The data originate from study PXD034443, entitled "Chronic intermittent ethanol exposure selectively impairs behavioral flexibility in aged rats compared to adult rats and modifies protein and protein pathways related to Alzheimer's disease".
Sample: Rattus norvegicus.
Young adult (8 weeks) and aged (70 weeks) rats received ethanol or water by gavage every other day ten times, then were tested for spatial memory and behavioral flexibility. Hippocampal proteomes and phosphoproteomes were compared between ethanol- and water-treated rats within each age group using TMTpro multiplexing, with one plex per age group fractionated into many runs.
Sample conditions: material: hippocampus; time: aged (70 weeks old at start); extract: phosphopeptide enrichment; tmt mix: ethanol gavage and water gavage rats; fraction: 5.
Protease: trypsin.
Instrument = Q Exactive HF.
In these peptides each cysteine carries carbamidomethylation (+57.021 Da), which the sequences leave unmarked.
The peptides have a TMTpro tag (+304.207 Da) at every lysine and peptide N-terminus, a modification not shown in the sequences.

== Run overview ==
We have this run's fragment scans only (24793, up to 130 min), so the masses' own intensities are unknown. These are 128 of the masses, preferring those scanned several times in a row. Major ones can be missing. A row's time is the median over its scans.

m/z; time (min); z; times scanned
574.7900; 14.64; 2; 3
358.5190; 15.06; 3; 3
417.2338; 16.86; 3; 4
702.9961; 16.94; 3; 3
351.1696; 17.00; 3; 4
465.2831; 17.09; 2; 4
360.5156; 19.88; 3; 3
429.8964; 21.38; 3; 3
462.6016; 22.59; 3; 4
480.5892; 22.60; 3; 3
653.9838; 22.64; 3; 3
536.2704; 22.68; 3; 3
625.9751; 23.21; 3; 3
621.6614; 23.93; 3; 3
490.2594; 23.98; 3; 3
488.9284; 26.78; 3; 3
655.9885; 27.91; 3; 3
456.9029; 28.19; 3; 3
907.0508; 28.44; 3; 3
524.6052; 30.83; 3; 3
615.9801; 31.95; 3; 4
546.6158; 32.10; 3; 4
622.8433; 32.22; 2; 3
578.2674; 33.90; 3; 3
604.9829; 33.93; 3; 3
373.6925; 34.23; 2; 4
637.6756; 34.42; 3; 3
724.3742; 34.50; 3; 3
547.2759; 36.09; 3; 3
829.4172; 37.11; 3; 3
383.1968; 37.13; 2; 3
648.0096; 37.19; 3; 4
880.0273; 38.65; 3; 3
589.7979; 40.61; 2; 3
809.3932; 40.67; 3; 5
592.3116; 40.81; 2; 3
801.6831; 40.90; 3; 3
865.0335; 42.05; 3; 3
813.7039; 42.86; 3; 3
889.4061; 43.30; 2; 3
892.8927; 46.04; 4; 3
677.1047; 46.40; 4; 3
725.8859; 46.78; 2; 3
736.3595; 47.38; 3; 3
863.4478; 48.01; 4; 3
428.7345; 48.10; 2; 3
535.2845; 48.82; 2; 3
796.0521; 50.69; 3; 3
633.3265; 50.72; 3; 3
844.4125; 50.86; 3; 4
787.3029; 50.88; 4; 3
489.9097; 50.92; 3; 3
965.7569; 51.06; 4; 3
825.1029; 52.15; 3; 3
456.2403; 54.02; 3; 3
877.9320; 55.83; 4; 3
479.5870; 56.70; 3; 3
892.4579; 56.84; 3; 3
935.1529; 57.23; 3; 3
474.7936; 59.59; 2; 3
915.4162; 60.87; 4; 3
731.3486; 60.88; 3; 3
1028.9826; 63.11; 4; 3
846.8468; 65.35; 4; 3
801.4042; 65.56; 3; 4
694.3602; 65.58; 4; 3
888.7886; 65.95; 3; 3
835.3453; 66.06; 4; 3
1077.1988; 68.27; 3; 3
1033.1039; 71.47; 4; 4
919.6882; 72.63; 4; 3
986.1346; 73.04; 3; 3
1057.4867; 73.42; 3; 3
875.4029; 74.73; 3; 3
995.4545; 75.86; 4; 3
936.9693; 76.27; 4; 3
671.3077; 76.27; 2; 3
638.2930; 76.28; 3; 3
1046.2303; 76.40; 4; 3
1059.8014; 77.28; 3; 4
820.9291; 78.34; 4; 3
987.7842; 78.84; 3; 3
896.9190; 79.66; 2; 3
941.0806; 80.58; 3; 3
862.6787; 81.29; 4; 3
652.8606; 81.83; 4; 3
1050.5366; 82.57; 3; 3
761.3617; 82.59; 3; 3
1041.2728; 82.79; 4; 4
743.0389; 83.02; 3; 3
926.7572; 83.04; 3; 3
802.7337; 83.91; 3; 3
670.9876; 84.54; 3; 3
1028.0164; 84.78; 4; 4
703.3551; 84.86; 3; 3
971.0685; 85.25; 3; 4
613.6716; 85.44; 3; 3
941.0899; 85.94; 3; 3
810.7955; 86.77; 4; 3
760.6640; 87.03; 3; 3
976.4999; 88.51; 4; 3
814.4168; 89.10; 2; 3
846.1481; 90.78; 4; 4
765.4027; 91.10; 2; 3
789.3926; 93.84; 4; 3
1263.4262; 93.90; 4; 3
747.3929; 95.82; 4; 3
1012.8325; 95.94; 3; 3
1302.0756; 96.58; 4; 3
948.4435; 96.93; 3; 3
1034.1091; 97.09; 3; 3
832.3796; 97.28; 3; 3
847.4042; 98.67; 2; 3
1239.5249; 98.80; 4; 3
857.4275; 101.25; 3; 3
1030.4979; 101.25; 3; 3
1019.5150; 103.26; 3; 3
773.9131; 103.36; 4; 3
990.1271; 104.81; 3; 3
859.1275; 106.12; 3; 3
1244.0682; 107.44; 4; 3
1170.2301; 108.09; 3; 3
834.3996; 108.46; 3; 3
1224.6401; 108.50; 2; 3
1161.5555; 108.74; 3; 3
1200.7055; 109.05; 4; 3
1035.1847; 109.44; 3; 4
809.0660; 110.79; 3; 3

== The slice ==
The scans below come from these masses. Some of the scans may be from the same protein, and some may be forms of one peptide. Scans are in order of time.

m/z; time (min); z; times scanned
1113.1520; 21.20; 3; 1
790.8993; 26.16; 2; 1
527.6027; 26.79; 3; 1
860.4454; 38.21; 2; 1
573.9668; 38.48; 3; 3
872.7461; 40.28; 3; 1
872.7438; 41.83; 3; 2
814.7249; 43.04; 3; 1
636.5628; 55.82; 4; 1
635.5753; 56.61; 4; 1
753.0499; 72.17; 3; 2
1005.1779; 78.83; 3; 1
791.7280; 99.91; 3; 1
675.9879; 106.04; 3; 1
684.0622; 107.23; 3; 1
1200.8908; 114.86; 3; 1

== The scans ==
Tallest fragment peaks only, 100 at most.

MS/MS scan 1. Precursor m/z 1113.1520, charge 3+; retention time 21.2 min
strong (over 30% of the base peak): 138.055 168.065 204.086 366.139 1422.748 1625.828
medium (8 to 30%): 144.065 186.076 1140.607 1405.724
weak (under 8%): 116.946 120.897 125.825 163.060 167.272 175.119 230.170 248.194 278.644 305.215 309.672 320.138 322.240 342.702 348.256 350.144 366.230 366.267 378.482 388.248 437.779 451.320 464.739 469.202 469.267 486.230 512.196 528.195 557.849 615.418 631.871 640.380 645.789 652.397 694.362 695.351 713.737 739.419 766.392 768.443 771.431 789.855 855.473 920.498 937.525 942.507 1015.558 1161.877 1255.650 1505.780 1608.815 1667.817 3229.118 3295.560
Rank 1: none found

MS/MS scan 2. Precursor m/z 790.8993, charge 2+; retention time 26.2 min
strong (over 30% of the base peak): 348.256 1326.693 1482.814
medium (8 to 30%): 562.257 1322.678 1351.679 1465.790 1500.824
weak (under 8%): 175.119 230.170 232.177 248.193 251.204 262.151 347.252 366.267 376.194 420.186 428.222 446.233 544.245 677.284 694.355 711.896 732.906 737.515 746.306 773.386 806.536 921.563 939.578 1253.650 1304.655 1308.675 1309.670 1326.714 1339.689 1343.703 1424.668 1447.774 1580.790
Rank 1: KS[Phospho]DGENSR
Est. probability: 90%
Other possibilities: none in contention
From: IQ motif and Sec7 domain ArfGEF 2 (Iqsec2, A0A8I6GKX8)
Ions assigned: 175.119: y1; 262.151: y2; 376.194: y3; 544.245: y5-H2O; 562.257: y5; 677.284: y6; 737.515: b1; 746.306: y7-H3PO4; 806.536: b2-H3PO4; 921.563: b3-H3PO4; 1580.790: parent

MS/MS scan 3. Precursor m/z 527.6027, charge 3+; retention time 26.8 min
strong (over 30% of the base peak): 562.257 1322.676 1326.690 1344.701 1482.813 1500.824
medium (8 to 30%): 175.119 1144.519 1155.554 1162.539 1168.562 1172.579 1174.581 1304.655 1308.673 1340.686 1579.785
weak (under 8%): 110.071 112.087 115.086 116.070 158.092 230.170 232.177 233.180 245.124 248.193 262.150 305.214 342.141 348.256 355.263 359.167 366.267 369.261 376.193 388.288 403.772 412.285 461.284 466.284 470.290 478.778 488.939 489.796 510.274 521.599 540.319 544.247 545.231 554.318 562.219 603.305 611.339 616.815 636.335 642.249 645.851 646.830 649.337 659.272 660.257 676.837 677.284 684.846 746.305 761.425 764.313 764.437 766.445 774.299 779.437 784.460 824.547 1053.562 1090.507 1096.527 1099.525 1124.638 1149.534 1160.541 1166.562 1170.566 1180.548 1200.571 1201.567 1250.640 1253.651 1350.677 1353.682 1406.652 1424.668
The same neutral mass as scan 2, in a different charge state. Shared peaks include scan 2's y1, y2, y3, y5 and y6.
Rank 1: KS[Phospho]DGENSR
Est. probability: 90%
Other possibilities: none in contention
From: IQ motif and Sec7 domain ArfGEF 2 (Iqsec2, A0A8I6GKX8)
Ions assigned: 112.087: immonium R-NH3; 158.092: y1-NH3; 175.119: y1; 245.124: y2-NH3; 262.150: y2; 305.214: whole tag; 359.167: y3-NH3; 369.261: b1++; 376.193: y3; 403.772: b2-H3PO4++; 461.284: b3-H3PO4++; 489.796: b4-H3PO4++; 510.274: b3++; 521.599: parent-H2O+++; 544.247: y5-H2O; 545.231: y5-NH3; 554.318: b5-H3PO4++; 562.257: y5; 603.305: b5++; 611.339: b6-H3PO4++; 659.272: y6-H2O; 660.257: y6-NH3; 677.284: y6; 746.305: y7-H3PO4

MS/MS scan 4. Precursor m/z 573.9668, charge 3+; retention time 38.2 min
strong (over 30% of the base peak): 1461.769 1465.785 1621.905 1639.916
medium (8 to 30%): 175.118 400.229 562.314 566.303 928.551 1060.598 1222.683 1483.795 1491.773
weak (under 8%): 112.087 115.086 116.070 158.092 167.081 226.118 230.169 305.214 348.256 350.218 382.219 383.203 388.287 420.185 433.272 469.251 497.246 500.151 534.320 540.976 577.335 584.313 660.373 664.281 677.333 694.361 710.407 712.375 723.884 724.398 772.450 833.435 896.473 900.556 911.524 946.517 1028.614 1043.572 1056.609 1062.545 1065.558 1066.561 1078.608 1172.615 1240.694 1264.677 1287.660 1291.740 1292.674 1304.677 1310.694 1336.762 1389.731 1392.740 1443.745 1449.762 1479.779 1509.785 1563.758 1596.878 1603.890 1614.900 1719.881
Rank 1: QEPLRQPS[Phospho]PQR
Est. probability: 99%
Other possibilities: none in contention
From: Neuroligin-3 (Nlgn3, Q62889)
Ions assigned: 112.087: immonium R-NH3; 158.092: y1-NH3; 175.118: y1; 305.214: whole tag; 382.219: y3-H2O; 383.203: y3-NH3; 400.229: y3; 433.272: b1; 469.251: y4-H3PO4; 534.320: a2; 562.314: b2; 566.303: y5-H3PO4; 577.335: b7++; 660.373: b9-H3PO4++; 664.281: y5; 694.361: y6-H3PO4; 724.398: b10-H3PO4++; 772.450: b4; 900.556: a5; 911.524: b5-NH3; 928.551: b5; 1028.614: a6; 1056.609: b6; 1060.598: y9-H3PO4; 1222.683: b8-H3PO4; 1719.881: parent

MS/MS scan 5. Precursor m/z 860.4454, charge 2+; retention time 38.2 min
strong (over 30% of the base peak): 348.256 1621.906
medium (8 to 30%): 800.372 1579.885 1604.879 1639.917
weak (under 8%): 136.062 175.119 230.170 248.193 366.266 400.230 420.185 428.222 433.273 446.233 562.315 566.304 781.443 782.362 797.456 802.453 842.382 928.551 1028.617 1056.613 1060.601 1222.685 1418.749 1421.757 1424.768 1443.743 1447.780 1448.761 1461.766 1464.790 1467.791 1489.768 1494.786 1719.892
The same neutral mass as scan 4, in a different charge state and at about the same time. Shared peaks include that scan's b1, b2, b5, b6, y1 and y3.
Rank 1: QEPLRQPS[Phospho]PQR
Est. probability: 90%
Other possibilities: none in contention
From: Neuroligin-3 (Nlgn3, Q62889)
Ions assigned: 175.119: y1; 400.230: y3; 433.273: b1; 562.315: b2; 566.304: y5-H3PO4; 928.551: b5; 1028.617: a6; 1056.613: b6; 1060.601: y9-H3PO4; 1222.685: b8-H3PO4; 1719.892: parent

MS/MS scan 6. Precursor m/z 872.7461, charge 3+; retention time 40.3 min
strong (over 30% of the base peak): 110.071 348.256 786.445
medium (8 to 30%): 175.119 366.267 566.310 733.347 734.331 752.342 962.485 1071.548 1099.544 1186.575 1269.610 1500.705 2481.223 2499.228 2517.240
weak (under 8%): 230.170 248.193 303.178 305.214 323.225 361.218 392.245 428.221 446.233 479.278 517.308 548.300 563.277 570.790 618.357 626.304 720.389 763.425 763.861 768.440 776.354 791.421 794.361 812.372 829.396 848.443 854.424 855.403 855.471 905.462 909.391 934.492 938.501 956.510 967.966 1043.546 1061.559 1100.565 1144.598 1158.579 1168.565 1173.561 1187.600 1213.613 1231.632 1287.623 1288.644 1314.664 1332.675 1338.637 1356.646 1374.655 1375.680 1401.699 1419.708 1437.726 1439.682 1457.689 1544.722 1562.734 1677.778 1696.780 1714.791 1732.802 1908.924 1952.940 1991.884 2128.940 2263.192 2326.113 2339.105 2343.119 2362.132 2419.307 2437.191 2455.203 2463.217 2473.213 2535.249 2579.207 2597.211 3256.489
Rank 1: SSSPGAGGGHSTSTSTS[Phospho]PATTLQR
Est. probability: 95%
Other possibilities: none in contention
From: IQ motif and Sec7 domain ArfGEF 2 (Iqsec2, A0A8I6GKX8)
Ions assigned: 110.071: immonium H; 175.119: y1; 303.178: y2; 305.214: whole tag; 392.245: b1; 479.278: b2; 517.308: y4; 548.300: b3-H2O; 566.310: b3; 618.357: y5; 720.389: b5; 763.425: a6; 768.440: y7-H2O; 786.445: y7; 791.421: b6; 848.443: b7; 855.471: y8-H3PO4; 905.462: b8; 934.492: a9; 956.510: y9-H3PO4; 962.485: b9; 1043.546: y10-H3PO4; 1071.548: a10; 1099.544: b10; 1144.598: y11-H3PO4; 1158.579: a11; 1168.565: b11-H2O; 1186.575: b11; 1231.632: y12-H3PO4; 1269.610: b12-H2O; 1287.623: b12; 1332.675: y13-H3PO4; 1356.646: b13-H2O; 1374.655: b13; 1419.708: y14-H3PO4; 1457.689: b14-H2O; 1544.722: b15-H2O; 1562.734: b15; 1732.802: b17-H3PO4; 1952.940: y21-H3PO4

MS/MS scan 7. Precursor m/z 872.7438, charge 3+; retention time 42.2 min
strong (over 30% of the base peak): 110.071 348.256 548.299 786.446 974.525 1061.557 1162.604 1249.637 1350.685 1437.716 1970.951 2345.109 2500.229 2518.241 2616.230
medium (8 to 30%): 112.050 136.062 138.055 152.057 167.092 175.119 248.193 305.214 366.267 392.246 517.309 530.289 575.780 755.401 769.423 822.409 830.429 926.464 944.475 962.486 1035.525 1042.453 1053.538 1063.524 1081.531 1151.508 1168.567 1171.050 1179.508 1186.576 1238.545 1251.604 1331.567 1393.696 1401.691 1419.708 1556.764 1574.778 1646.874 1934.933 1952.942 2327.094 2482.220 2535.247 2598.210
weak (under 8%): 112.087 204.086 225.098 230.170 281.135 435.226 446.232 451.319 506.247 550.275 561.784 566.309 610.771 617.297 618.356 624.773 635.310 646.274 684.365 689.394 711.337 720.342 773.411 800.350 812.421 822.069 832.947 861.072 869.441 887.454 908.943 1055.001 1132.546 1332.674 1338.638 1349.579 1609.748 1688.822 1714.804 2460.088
Same precursor as scan 6, but 2 min later. A modification may sit on another residue here, which would move the fragments between the two sites. The peaks in common include scan 6's b1, y1, y4, y5 and y7.
Rank 1: SSS[Phospho]PGAGGGHSTSTSTSPATTLQR
Est. probability: 75%
Other possibilities: SS[Phospho]SPGAGGGHSTSTSTSPATTLQR (prob. 20%)
The site of the modification is ambiguous.
From: IQ motif and Sec7 domain ArfGEF 2 (Iqsec2, A0A8I6GKX8)
Ions assigned (best match): 110.071: immonium H; 112.087: immonium R-NH3; 175.119: y1; 225.098: int(HS); 305.214: whole tag; 392.246: b1; 517.309: y4; 548.299: b3-H3PO4; 618.356: y5; 624.773: b11-H2O++; 635.310: b12-H3PO4++; 646.274: b3; 689.394: y6; 769.423: y7-NH3; 773.411: b6-H3PO4; 786.446: y7; 800.350: b5; 830.429: b7-H3PO4; 887.454: b8-H3PO4; 908.943: y19++; 944.475: b9-H3PO4; 974.525: y9; 1042.453: b9; 1061.557: y10; 1081.531: b10-H3PO4; 1151.508: a10; 1162.604: y11; 1168.567: b11-H3PO4; 1179.508: b10; 1249.637: y12; 1332.674: y13-H2O; 1349.579: b12-H2O; 1350.685: y13; 1419.708: y14-H2O; 1437.716: y14; 1556.764: y15-H2O; 1574.778: y15; 1688.822: y17; 1952.942: y21-H2O; 1970.951: y21; 2616.230: parent

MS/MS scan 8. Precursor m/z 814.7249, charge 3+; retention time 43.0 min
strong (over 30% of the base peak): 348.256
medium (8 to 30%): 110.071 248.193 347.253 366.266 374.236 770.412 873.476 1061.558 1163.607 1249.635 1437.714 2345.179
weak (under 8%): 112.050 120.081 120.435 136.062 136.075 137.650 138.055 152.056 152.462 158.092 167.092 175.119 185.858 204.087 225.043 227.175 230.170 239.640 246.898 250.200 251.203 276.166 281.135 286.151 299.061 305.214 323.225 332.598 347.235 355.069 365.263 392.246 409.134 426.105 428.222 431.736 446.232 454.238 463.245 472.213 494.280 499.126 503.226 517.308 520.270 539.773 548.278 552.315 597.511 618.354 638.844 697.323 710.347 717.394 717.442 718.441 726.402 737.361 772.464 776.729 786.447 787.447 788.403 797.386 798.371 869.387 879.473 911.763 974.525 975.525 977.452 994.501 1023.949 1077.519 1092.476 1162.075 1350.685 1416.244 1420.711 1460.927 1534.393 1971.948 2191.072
Relative to scan 6, the neutral mass is about 174.06 Da lighter. Recurring here: scan 6's y1, y4, y5 and y7.
Rank 1: S[Phospho]PGAGGGHSTSTSTSPATTLQR
Est. probability: 99%
Other possibilities: none in contention
From: IQ motif and Sec7 domain ArfGEF 2 (Iqsec2, A0A8I6GKX8)
Ions assigned: 110.071: immonium H; 158.092: y1-NH3; 175.119: y1; 286.151: y2-NH3; 305.214: whole tag; 454.238: b8-H3PO4++; 472.213: b1; 503.226: b8++; 517.308: y4; 548.278: b10-H3PO4++; 618.354: y5; 697.323: b4; 770.412: b7-H3PO4; 786.447: y7; 873.476: y8; 974.525: y9; 994.501: b9-H3PO4; 1061.558: y10; 1092.476: b9; 1249.635: y12; 1350.685: y13; 1437.714: y14

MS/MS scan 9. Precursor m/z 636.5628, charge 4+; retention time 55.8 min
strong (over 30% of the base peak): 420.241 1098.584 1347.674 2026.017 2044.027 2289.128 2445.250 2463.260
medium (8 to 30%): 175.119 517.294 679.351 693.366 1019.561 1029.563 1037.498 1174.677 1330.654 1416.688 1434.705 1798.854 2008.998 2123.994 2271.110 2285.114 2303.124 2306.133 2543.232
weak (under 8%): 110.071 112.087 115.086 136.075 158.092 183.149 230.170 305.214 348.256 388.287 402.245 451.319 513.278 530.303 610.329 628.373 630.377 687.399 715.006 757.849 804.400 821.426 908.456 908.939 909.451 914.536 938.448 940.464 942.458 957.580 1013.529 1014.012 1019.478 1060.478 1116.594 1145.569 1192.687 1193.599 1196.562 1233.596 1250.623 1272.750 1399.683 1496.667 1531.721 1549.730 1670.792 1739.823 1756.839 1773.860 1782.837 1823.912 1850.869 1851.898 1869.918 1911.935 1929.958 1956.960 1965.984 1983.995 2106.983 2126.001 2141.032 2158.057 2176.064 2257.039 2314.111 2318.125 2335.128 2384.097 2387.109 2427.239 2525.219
Rank 1: DPLGARDS[Phospho]PGRESQYQNLR
Est. probability: 99%
Other possibilities: none in contention
From: IQ motif and Sec7 domain ArfGEF 2 (Iqsec2, A0A8I6GKX8)
Ions assigned: 112.087: immonium R-NH3; 136.075: immonium Y; 158.092: y1-NH3; 175.119: y1; 305.214: whole tag; 402.245: y3; 420.241: b1; 513.278: y4-NH3; 517.294: b2; 530.303: y4; 610.329: int(PLGARD); 630.377: b3; 687.399: b4; 693.366: y5; 804.400: y6-NH3; 821.426: y6; 908.456: y7; 914.536: b6; 1029.563: b7; 1037.498: y8; 1098.584: b8-H3PO4; 1193.599: y9; 1196.562: b8; 1233.596: y10-NH3; 1250.623: y10; 1330.654: y11-NH3; 1347.674: y11; 1416.688: y12-H3PO4; 1496.667: y12-H2O; 1531.721: y13-H3PO4; 1850.869: b14; 2026.017: y18-H3PO4; 2044.027: b16-H3PO4; 2106.983: y18-NH3; 2123.994: y18; 2158.057: b17-H3PO4; 2543.232: parent

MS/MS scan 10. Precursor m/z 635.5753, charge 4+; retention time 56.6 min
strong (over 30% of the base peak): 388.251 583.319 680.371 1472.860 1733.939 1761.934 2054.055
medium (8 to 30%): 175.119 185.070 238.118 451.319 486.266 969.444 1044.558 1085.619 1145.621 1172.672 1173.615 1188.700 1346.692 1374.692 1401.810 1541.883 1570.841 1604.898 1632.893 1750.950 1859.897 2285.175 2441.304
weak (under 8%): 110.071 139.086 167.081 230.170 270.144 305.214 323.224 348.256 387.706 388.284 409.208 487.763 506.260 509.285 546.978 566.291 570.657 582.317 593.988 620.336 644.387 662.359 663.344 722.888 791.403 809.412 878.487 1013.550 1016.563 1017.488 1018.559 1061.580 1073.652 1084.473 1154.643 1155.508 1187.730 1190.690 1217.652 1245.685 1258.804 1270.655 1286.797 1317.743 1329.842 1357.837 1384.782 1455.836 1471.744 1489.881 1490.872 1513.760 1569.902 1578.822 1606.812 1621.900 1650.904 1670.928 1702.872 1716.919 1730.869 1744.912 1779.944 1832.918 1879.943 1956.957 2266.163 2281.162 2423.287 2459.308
Rank 1: T[Phospho]PPRRPVPVADCEPPPVDR
Est. probability: 99%
Other possibilities: none in contention
From: GRB2-associated binding protein 1 (Gab1, A0ABK0M2Z7)
Ions assigned: 175.119: y1; 305.214: whole tag; 409.208: int(PPVD); 486.266: y4; 487.763: b5-H2O++; 506.260: int(PPPVD); 566.291: y5-NH3; 583.319: y5; 662.359: y6-H2O; 663.344: y6-NH3; 680.371: y6; 791.403: y7-H2O; 809.412: y7; 969.444: y8; 1084.473: y9; 1155.508: y10; 1187.730: b8-H3PO4; 1286.797: b9-H3PO4; 1357.837: b10-H3PO4; 1384.782: b9; 1472.860: b11-H3PO4; 1570.841: b11; 1632.893: b12-H3PO4; 1702.872: a12; 1730.869: b12; 1761.934: b13-H3PO4; 1859.897: b13; 1956.957: b14

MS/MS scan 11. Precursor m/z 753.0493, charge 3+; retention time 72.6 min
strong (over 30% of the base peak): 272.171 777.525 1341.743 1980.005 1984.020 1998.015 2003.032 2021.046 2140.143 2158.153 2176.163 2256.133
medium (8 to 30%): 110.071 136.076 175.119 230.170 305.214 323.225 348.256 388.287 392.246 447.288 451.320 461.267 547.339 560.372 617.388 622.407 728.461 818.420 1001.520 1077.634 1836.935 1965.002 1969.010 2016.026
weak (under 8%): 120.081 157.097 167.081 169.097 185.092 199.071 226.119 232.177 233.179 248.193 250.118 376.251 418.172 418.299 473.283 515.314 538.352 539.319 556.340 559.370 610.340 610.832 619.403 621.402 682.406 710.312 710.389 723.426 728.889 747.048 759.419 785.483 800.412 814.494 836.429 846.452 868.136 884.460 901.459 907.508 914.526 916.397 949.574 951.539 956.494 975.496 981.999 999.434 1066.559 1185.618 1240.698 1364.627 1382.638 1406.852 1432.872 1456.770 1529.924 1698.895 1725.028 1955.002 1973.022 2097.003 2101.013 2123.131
Rank 1: SS[Phospho]LEDTYGAGDGLKR
Est. probability: 99%
Other possibilities: none in contention
From: IQ motif and Sec7 domain ArfGEF 2 (Iqsec2, A0A8I6GKX8)
Ions assigned: 136.076: immonium Y; 175.119: y1; 305.214: whole tag; 392.246: b1; 461.267: b2-H3PO4; 539.319: y8++; 728.889: y11++; 747.048: parent-H2O+++; 777.525: y4; 818.420: b5-H3PO4; 884.460: y14-H3PO4++; 916.397: b5; 949.574: y6; 999.434: b6-H2O; 1077.634: y8; 1240.698: y9; 1341.743: y10; 1382.638: b11-H3PO4; 1456.770: y11; 1698.895: y13

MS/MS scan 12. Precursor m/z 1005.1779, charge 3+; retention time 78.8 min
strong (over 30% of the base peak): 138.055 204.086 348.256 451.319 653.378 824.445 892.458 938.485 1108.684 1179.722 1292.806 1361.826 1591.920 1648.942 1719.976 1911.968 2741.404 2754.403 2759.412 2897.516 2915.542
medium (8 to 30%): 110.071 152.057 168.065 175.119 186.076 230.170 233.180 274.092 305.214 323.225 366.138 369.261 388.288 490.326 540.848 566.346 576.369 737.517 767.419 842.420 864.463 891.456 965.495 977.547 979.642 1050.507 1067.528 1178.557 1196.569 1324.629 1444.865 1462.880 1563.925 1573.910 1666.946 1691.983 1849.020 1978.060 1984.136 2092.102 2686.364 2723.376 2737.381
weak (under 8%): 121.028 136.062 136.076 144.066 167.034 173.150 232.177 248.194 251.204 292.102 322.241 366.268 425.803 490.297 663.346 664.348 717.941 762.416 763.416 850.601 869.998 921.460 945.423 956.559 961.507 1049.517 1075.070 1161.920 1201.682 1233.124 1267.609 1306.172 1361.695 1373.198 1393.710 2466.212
Rank 1: KLEEALS[Phospho]TEGAEENGNSDK
Est. probability: 75%
Other possibilities: KLEEALST[Phospho]EGAEENGNSDK (prob. 20%)
The site of the modification is ambiguous.
From: Protein phosphatase 1G (Ppm1g, F1LNI5)
Ions assigned (best match): 305.214: whole tag; 369.261: b1++; 425.803: b2++; 451.319: y1; 490.326: b3++; 566.346: y2; 653.378: y3; 737.517: b1; 767.419: y4; 824.445: y5; 850.601: b2; 921.460: y6-NH3; 938.485: y6; 965.495: b12-NH3++; 979.642: b3; 1049.517: y7-H2O; 1050.507: y7-NH3; 1067.528: y7; 1075.070: b15-H3PO4++; 1108.684: b4; 1178.557: y8-H2O; 1179.722: b5; 1196.569: y8; 1233.124: b18-H3PO4++; 1267.609: y9; 1292.806: b6; 1324.629: y10; 1361.826: b7-H3PO4; 1462.880: b8-H3PO4; 1591.920: b9-H3PO4; 1648.942: b10-H3PO4; 1719.976: b11-H3PO4; 1849.020: b12-H3PO4; 1978.060: b13-H3PO4; 2092.102: b14-H3PO4

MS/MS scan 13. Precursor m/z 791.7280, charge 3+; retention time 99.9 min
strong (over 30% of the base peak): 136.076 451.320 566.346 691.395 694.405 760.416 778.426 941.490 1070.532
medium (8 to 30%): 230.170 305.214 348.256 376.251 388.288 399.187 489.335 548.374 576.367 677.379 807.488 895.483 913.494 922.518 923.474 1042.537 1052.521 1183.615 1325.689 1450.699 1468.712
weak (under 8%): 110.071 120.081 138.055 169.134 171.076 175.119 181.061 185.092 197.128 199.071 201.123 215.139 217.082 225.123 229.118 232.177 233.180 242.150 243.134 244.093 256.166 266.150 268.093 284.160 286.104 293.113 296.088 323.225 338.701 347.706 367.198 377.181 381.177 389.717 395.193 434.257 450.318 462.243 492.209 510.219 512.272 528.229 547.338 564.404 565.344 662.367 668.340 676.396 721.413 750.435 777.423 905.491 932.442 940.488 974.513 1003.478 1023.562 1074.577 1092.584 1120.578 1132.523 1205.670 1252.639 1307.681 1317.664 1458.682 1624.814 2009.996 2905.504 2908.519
Rank 1: ALSDSYELS[Phospho]TDLQDK
Est. probability: 98%
Other possibilities: none in contention
From: IQ motif and Sec7 domain ArfGEF 2 (Iqsec2, A0A8I6GKX8)
Ions assigned: 136.076: immonium Y; 199.071: int(TD-H2O); 201.123: int(LS); 215.139: int(EL-CO); 217.082: int(TD); 225.123: int(EL-H2O); 229.118: int(DL); 242.150: int(LQ); 243.134: int(EL); 244.093: int(QD); 293.113: int(YE); 305.214: whole tag; 338.701: y3-H2O++; 347.706: y3++; 348.256: a1; 376.251: b1; 451.320: y1; 489.335: b2; 548.374: a3; 566.346: y2; 576.367: b3; 676.396: y3-H2O; 677.379: y3-NH3; 691.395: b4; 694.405: y3; 750.435: a5; 760.416: b5-H2O; 778.426: b5; 807.488: y4; 905.491: y5-NH3; 913.494: a6; 922.518: y5; 923.474: b6-H2O; 941.490: b6; 1023.562: y6; 1042.537: a7; 1052.521: b7-H2O; 1070.532: b7; 1092.584: y7-H3PO4; 1183.615: b8; 1205.670: y8-H3PO4; 1252.639: b9-H3PO4; 1468.712: b11-H3PO4

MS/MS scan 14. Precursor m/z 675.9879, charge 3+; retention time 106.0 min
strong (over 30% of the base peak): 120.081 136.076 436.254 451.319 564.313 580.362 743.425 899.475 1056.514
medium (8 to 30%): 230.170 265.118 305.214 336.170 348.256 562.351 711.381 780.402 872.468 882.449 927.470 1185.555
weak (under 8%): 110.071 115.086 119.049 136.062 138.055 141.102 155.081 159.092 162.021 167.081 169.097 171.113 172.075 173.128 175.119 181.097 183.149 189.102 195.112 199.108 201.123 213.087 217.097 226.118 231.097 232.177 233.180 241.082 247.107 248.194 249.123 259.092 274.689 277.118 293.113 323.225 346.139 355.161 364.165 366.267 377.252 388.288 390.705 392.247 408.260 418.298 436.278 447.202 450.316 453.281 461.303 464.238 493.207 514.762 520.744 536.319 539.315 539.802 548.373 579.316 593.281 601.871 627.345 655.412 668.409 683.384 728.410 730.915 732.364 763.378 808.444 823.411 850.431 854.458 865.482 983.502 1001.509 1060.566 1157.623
Rank 1: MQFS[Phospho]FEEYEK
Est. probability: 99%
Other possibilities: none in contention
From: IQ motif and Sec7 domain ArfGEF 2 (Iqsec2, A0A8I6GKX8)
Ions assigned: 120.081: immonium F; 136.076: immonium Y; 231.097: int(EE-CO); 241.082: int(EE-H2O); 249.123: int(FE-CO); 259.092: int(EE); 265.118: int(EY-CO); 277.118: int(FE); 293.113: int(EY); 305.214: whole tag; 408.260: a1; 436.254: b1; 451.319: y1; 536.319: a2; 562.351: y2-H2O; 564.313: b2; 580.362: y2; 683.384: a3; 711.381: b3; 743.425: y3; 780.402: b4-H3PO4; 854.458: y4-H2O; 872.468: y4; 927.470: b5-H3PO4; 983.502: y5-H2O; 1001.509: y5; 1056.514: b6-H3PO4; 1185.555: b7-H3PO4

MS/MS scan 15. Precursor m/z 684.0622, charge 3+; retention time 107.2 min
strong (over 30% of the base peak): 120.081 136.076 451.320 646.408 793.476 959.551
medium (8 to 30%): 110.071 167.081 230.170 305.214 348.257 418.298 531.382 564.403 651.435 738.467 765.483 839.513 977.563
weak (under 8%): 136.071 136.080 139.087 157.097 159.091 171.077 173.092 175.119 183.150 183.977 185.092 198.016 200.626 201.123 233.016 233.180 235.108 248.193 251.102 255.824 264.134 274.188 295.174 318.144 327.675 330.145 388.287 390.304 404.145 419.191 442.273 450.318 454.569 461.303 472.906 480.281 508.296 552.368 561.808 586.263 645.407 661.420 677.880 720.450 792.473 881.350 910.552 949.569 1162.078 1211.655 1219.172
Rank 1: LIDFPSYATSSIK
Est. probability: 99%
Other possibilities: none in contention
From: NADH-ubiquinone oxidoreductase chain 5 (Mt-nd5, P11661)
Ions assigned: 120.081: immonium F; 136.076: immonium Y; 157.097: int(PS-CO); 167.081: int(PS-H2O); 173.092: int(AT); 185.092: int(PS); 201.123: int(SI); 235.108: int(YA); 251.102: int(SY); 305.214: whole tag; 390.304: a1; 418.298: b1; 419.191: int(PSYA); 451.320: y1; 531.382: b2; 564.403: y2; 646.408: b3; 651.435: y3; 720.450: y4-H2O; 738.467: y4; 765.483: a4; 793.476: b4; 839.513: y5; 910.552: y6; 949.569: a6; 959.551: b6-H2O; 977.563: b6; 1211.655: b8

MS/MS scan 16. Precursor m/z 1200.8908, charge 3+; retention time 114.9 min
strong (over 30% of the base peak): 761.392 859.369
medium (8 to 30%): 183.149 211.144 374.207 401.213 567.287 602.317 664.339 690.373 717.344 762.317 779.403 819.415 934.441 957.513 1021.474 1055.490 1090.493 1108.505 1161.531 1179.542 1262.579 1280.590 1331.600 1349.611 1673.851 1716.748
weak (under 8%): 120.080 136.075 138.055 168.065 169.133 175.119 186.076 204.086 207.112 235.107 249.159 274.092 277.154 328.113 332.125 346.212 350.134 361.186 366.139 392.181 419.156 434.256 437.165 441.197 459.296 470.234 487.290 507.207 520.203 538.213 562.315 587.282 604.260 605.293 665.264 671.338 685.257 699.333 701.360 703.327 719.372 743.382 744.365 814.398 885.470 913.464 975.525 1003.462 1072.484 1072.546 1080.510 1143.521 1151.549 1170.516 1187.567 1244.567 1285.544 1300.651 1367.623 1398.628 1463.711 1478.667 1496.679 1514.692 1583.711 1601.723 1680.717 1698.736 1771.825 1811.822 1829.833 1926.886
Rank 1: EQQEDSSATSFSDLPLYLDDPVPPPS[Phospho]PER
Est. probability: 99%
Other possibilities: none in contention
From: IQ motif and Sec7 domain ArfGEF 2 (Iqsec2, A0A8I6GKX8)
Ions assigned: 120.080: immonium F; 136.075: immonium Y; 175.119: y1; 183.149: int(LP-CO); 207.112: int(SF-CO); 211.144: int(LP); 235.107: int(SF); 249.159: int(LY-CO); 277.154: int(LY); 328.113: int(DDP); 332.125: int(FSD-H2O); 350.134: int(FSD); 374.207: int(PLY); 392.181: int(YLD); 401.213: y3; 434.256: b1; 437.165: int(SFSD); 441.197: int(LDDP); 470.234: y4-H3PO4; 487.290: int(LPLY); 507.207: int(YLDD); 562.315: b2; 567.287: y5-H3PO4; 602.317: int(PLYLD); 664.339: y6-H3PO4; 665.264: y5; 685.257: int(PPPS[Phospho]PE); 690.373: b3; 717.344: int(PLYLDD); 761.392: y7-H3PO4; 762.317: y6; 819.415: b4; 859.369: y7; 934.441: b5; 957.513: y9-H3PO4; 1003.462: b6-H2O; 1021.474: b6; 1055.490: y9; 1072.546: y10-H3PO4; 1080.510: a7; 1090.493: b7-H2O; 1108.505: b7; 1151.549: a8; 1161.531: b8-H2O; 1170.516: y10; 1179.542: b8; 1187.567: y11-H3PO4; 1262.579: b9-H2O; 1280.590: b9; 1285.544: y11; 1300.651: y12-H3PO4; 1349.611: b10-H2O; 1367.623: b10; 1398.628: y12; 1463.711: y13-H3PO4; 1496.679: b11-H2O; 1514.692: b11; 1583.711: b12-H2O; 1601.723: b12; 1673.851: y15-H3PO4; 1698.736: b13-H2O; 1716.748: b13; 1771.825: y15; 1811.822: b14-H2O; 1829.833: b14; 1926.886: b15

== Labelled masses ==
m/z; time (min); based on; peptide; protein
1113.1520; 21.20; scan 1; no label; -
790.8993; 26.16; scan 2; KS[Phospho]DGENSR; Iqsec2
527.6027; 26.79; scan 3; KS[Phospho]DGENSR; Iqsec2
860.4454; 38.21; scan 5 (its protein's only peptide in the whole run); QEPLRQPS[Phospho]PQR; Nlgn3 (rests on one peptide)
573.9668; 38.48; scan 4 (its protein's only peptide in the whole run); QEPLRQPS[Phospho]PQR; Nlgn3 (rests on one peptide)
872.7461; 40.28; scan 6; SSSPGAGGGHSTSTSTS[Phospho]PATTLQR; Iqsec2
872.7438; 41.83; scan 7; SSS[Phospho]PGAGGGHSTSTSTSPATTLQR (site uncertain); Iqsec2
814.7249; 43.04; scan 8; S[Phospho]PGAGGGHSTSTSTSPATTLQR; Iqsec2
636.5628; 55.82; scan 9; DPLGARDS[Phospho]PGRESQYQNLR; Iqsec2
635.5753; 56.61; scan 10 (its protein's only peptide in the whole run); T[Phospho]PPRRPVPVADCEPPPVDR; Gab1 (rests on one peptide)
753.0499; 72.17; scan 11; SS[Phospho]LEDTYGAGDGLKR; Iqsec2
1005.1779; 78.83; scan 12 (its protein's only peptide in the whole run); KLEEALS[Phospho]TEGAEENGNSDK (site uncertain); Ppm1g (rests on one peptide)
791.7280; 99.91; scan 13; ALSDSYELS[Phospho]TDLQDK; Iqsec2
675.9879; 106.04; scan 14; MQFS[Phospho]FEEYEK; Iqsec2
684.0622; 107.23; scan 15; LIDFPSYATSSIK; Mt-nd5
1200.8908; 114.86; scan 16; EQQEDSSATSFSDLPLYLDDPVPPPS[Phospho]PER; Iqsec2

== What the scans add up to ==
- Scans 2, 3, 6, 7, 8, 9, 11, 13, 14 and 16: 8 peptides of IQ motif and Sec7 domain ArfGEF 2 (Iqsec2, A0A8I6GKX8). These scans cover residues 75-93, 212-243, 318-332, 390-399, 503-531 and 1123-1137 of its 1488 residues.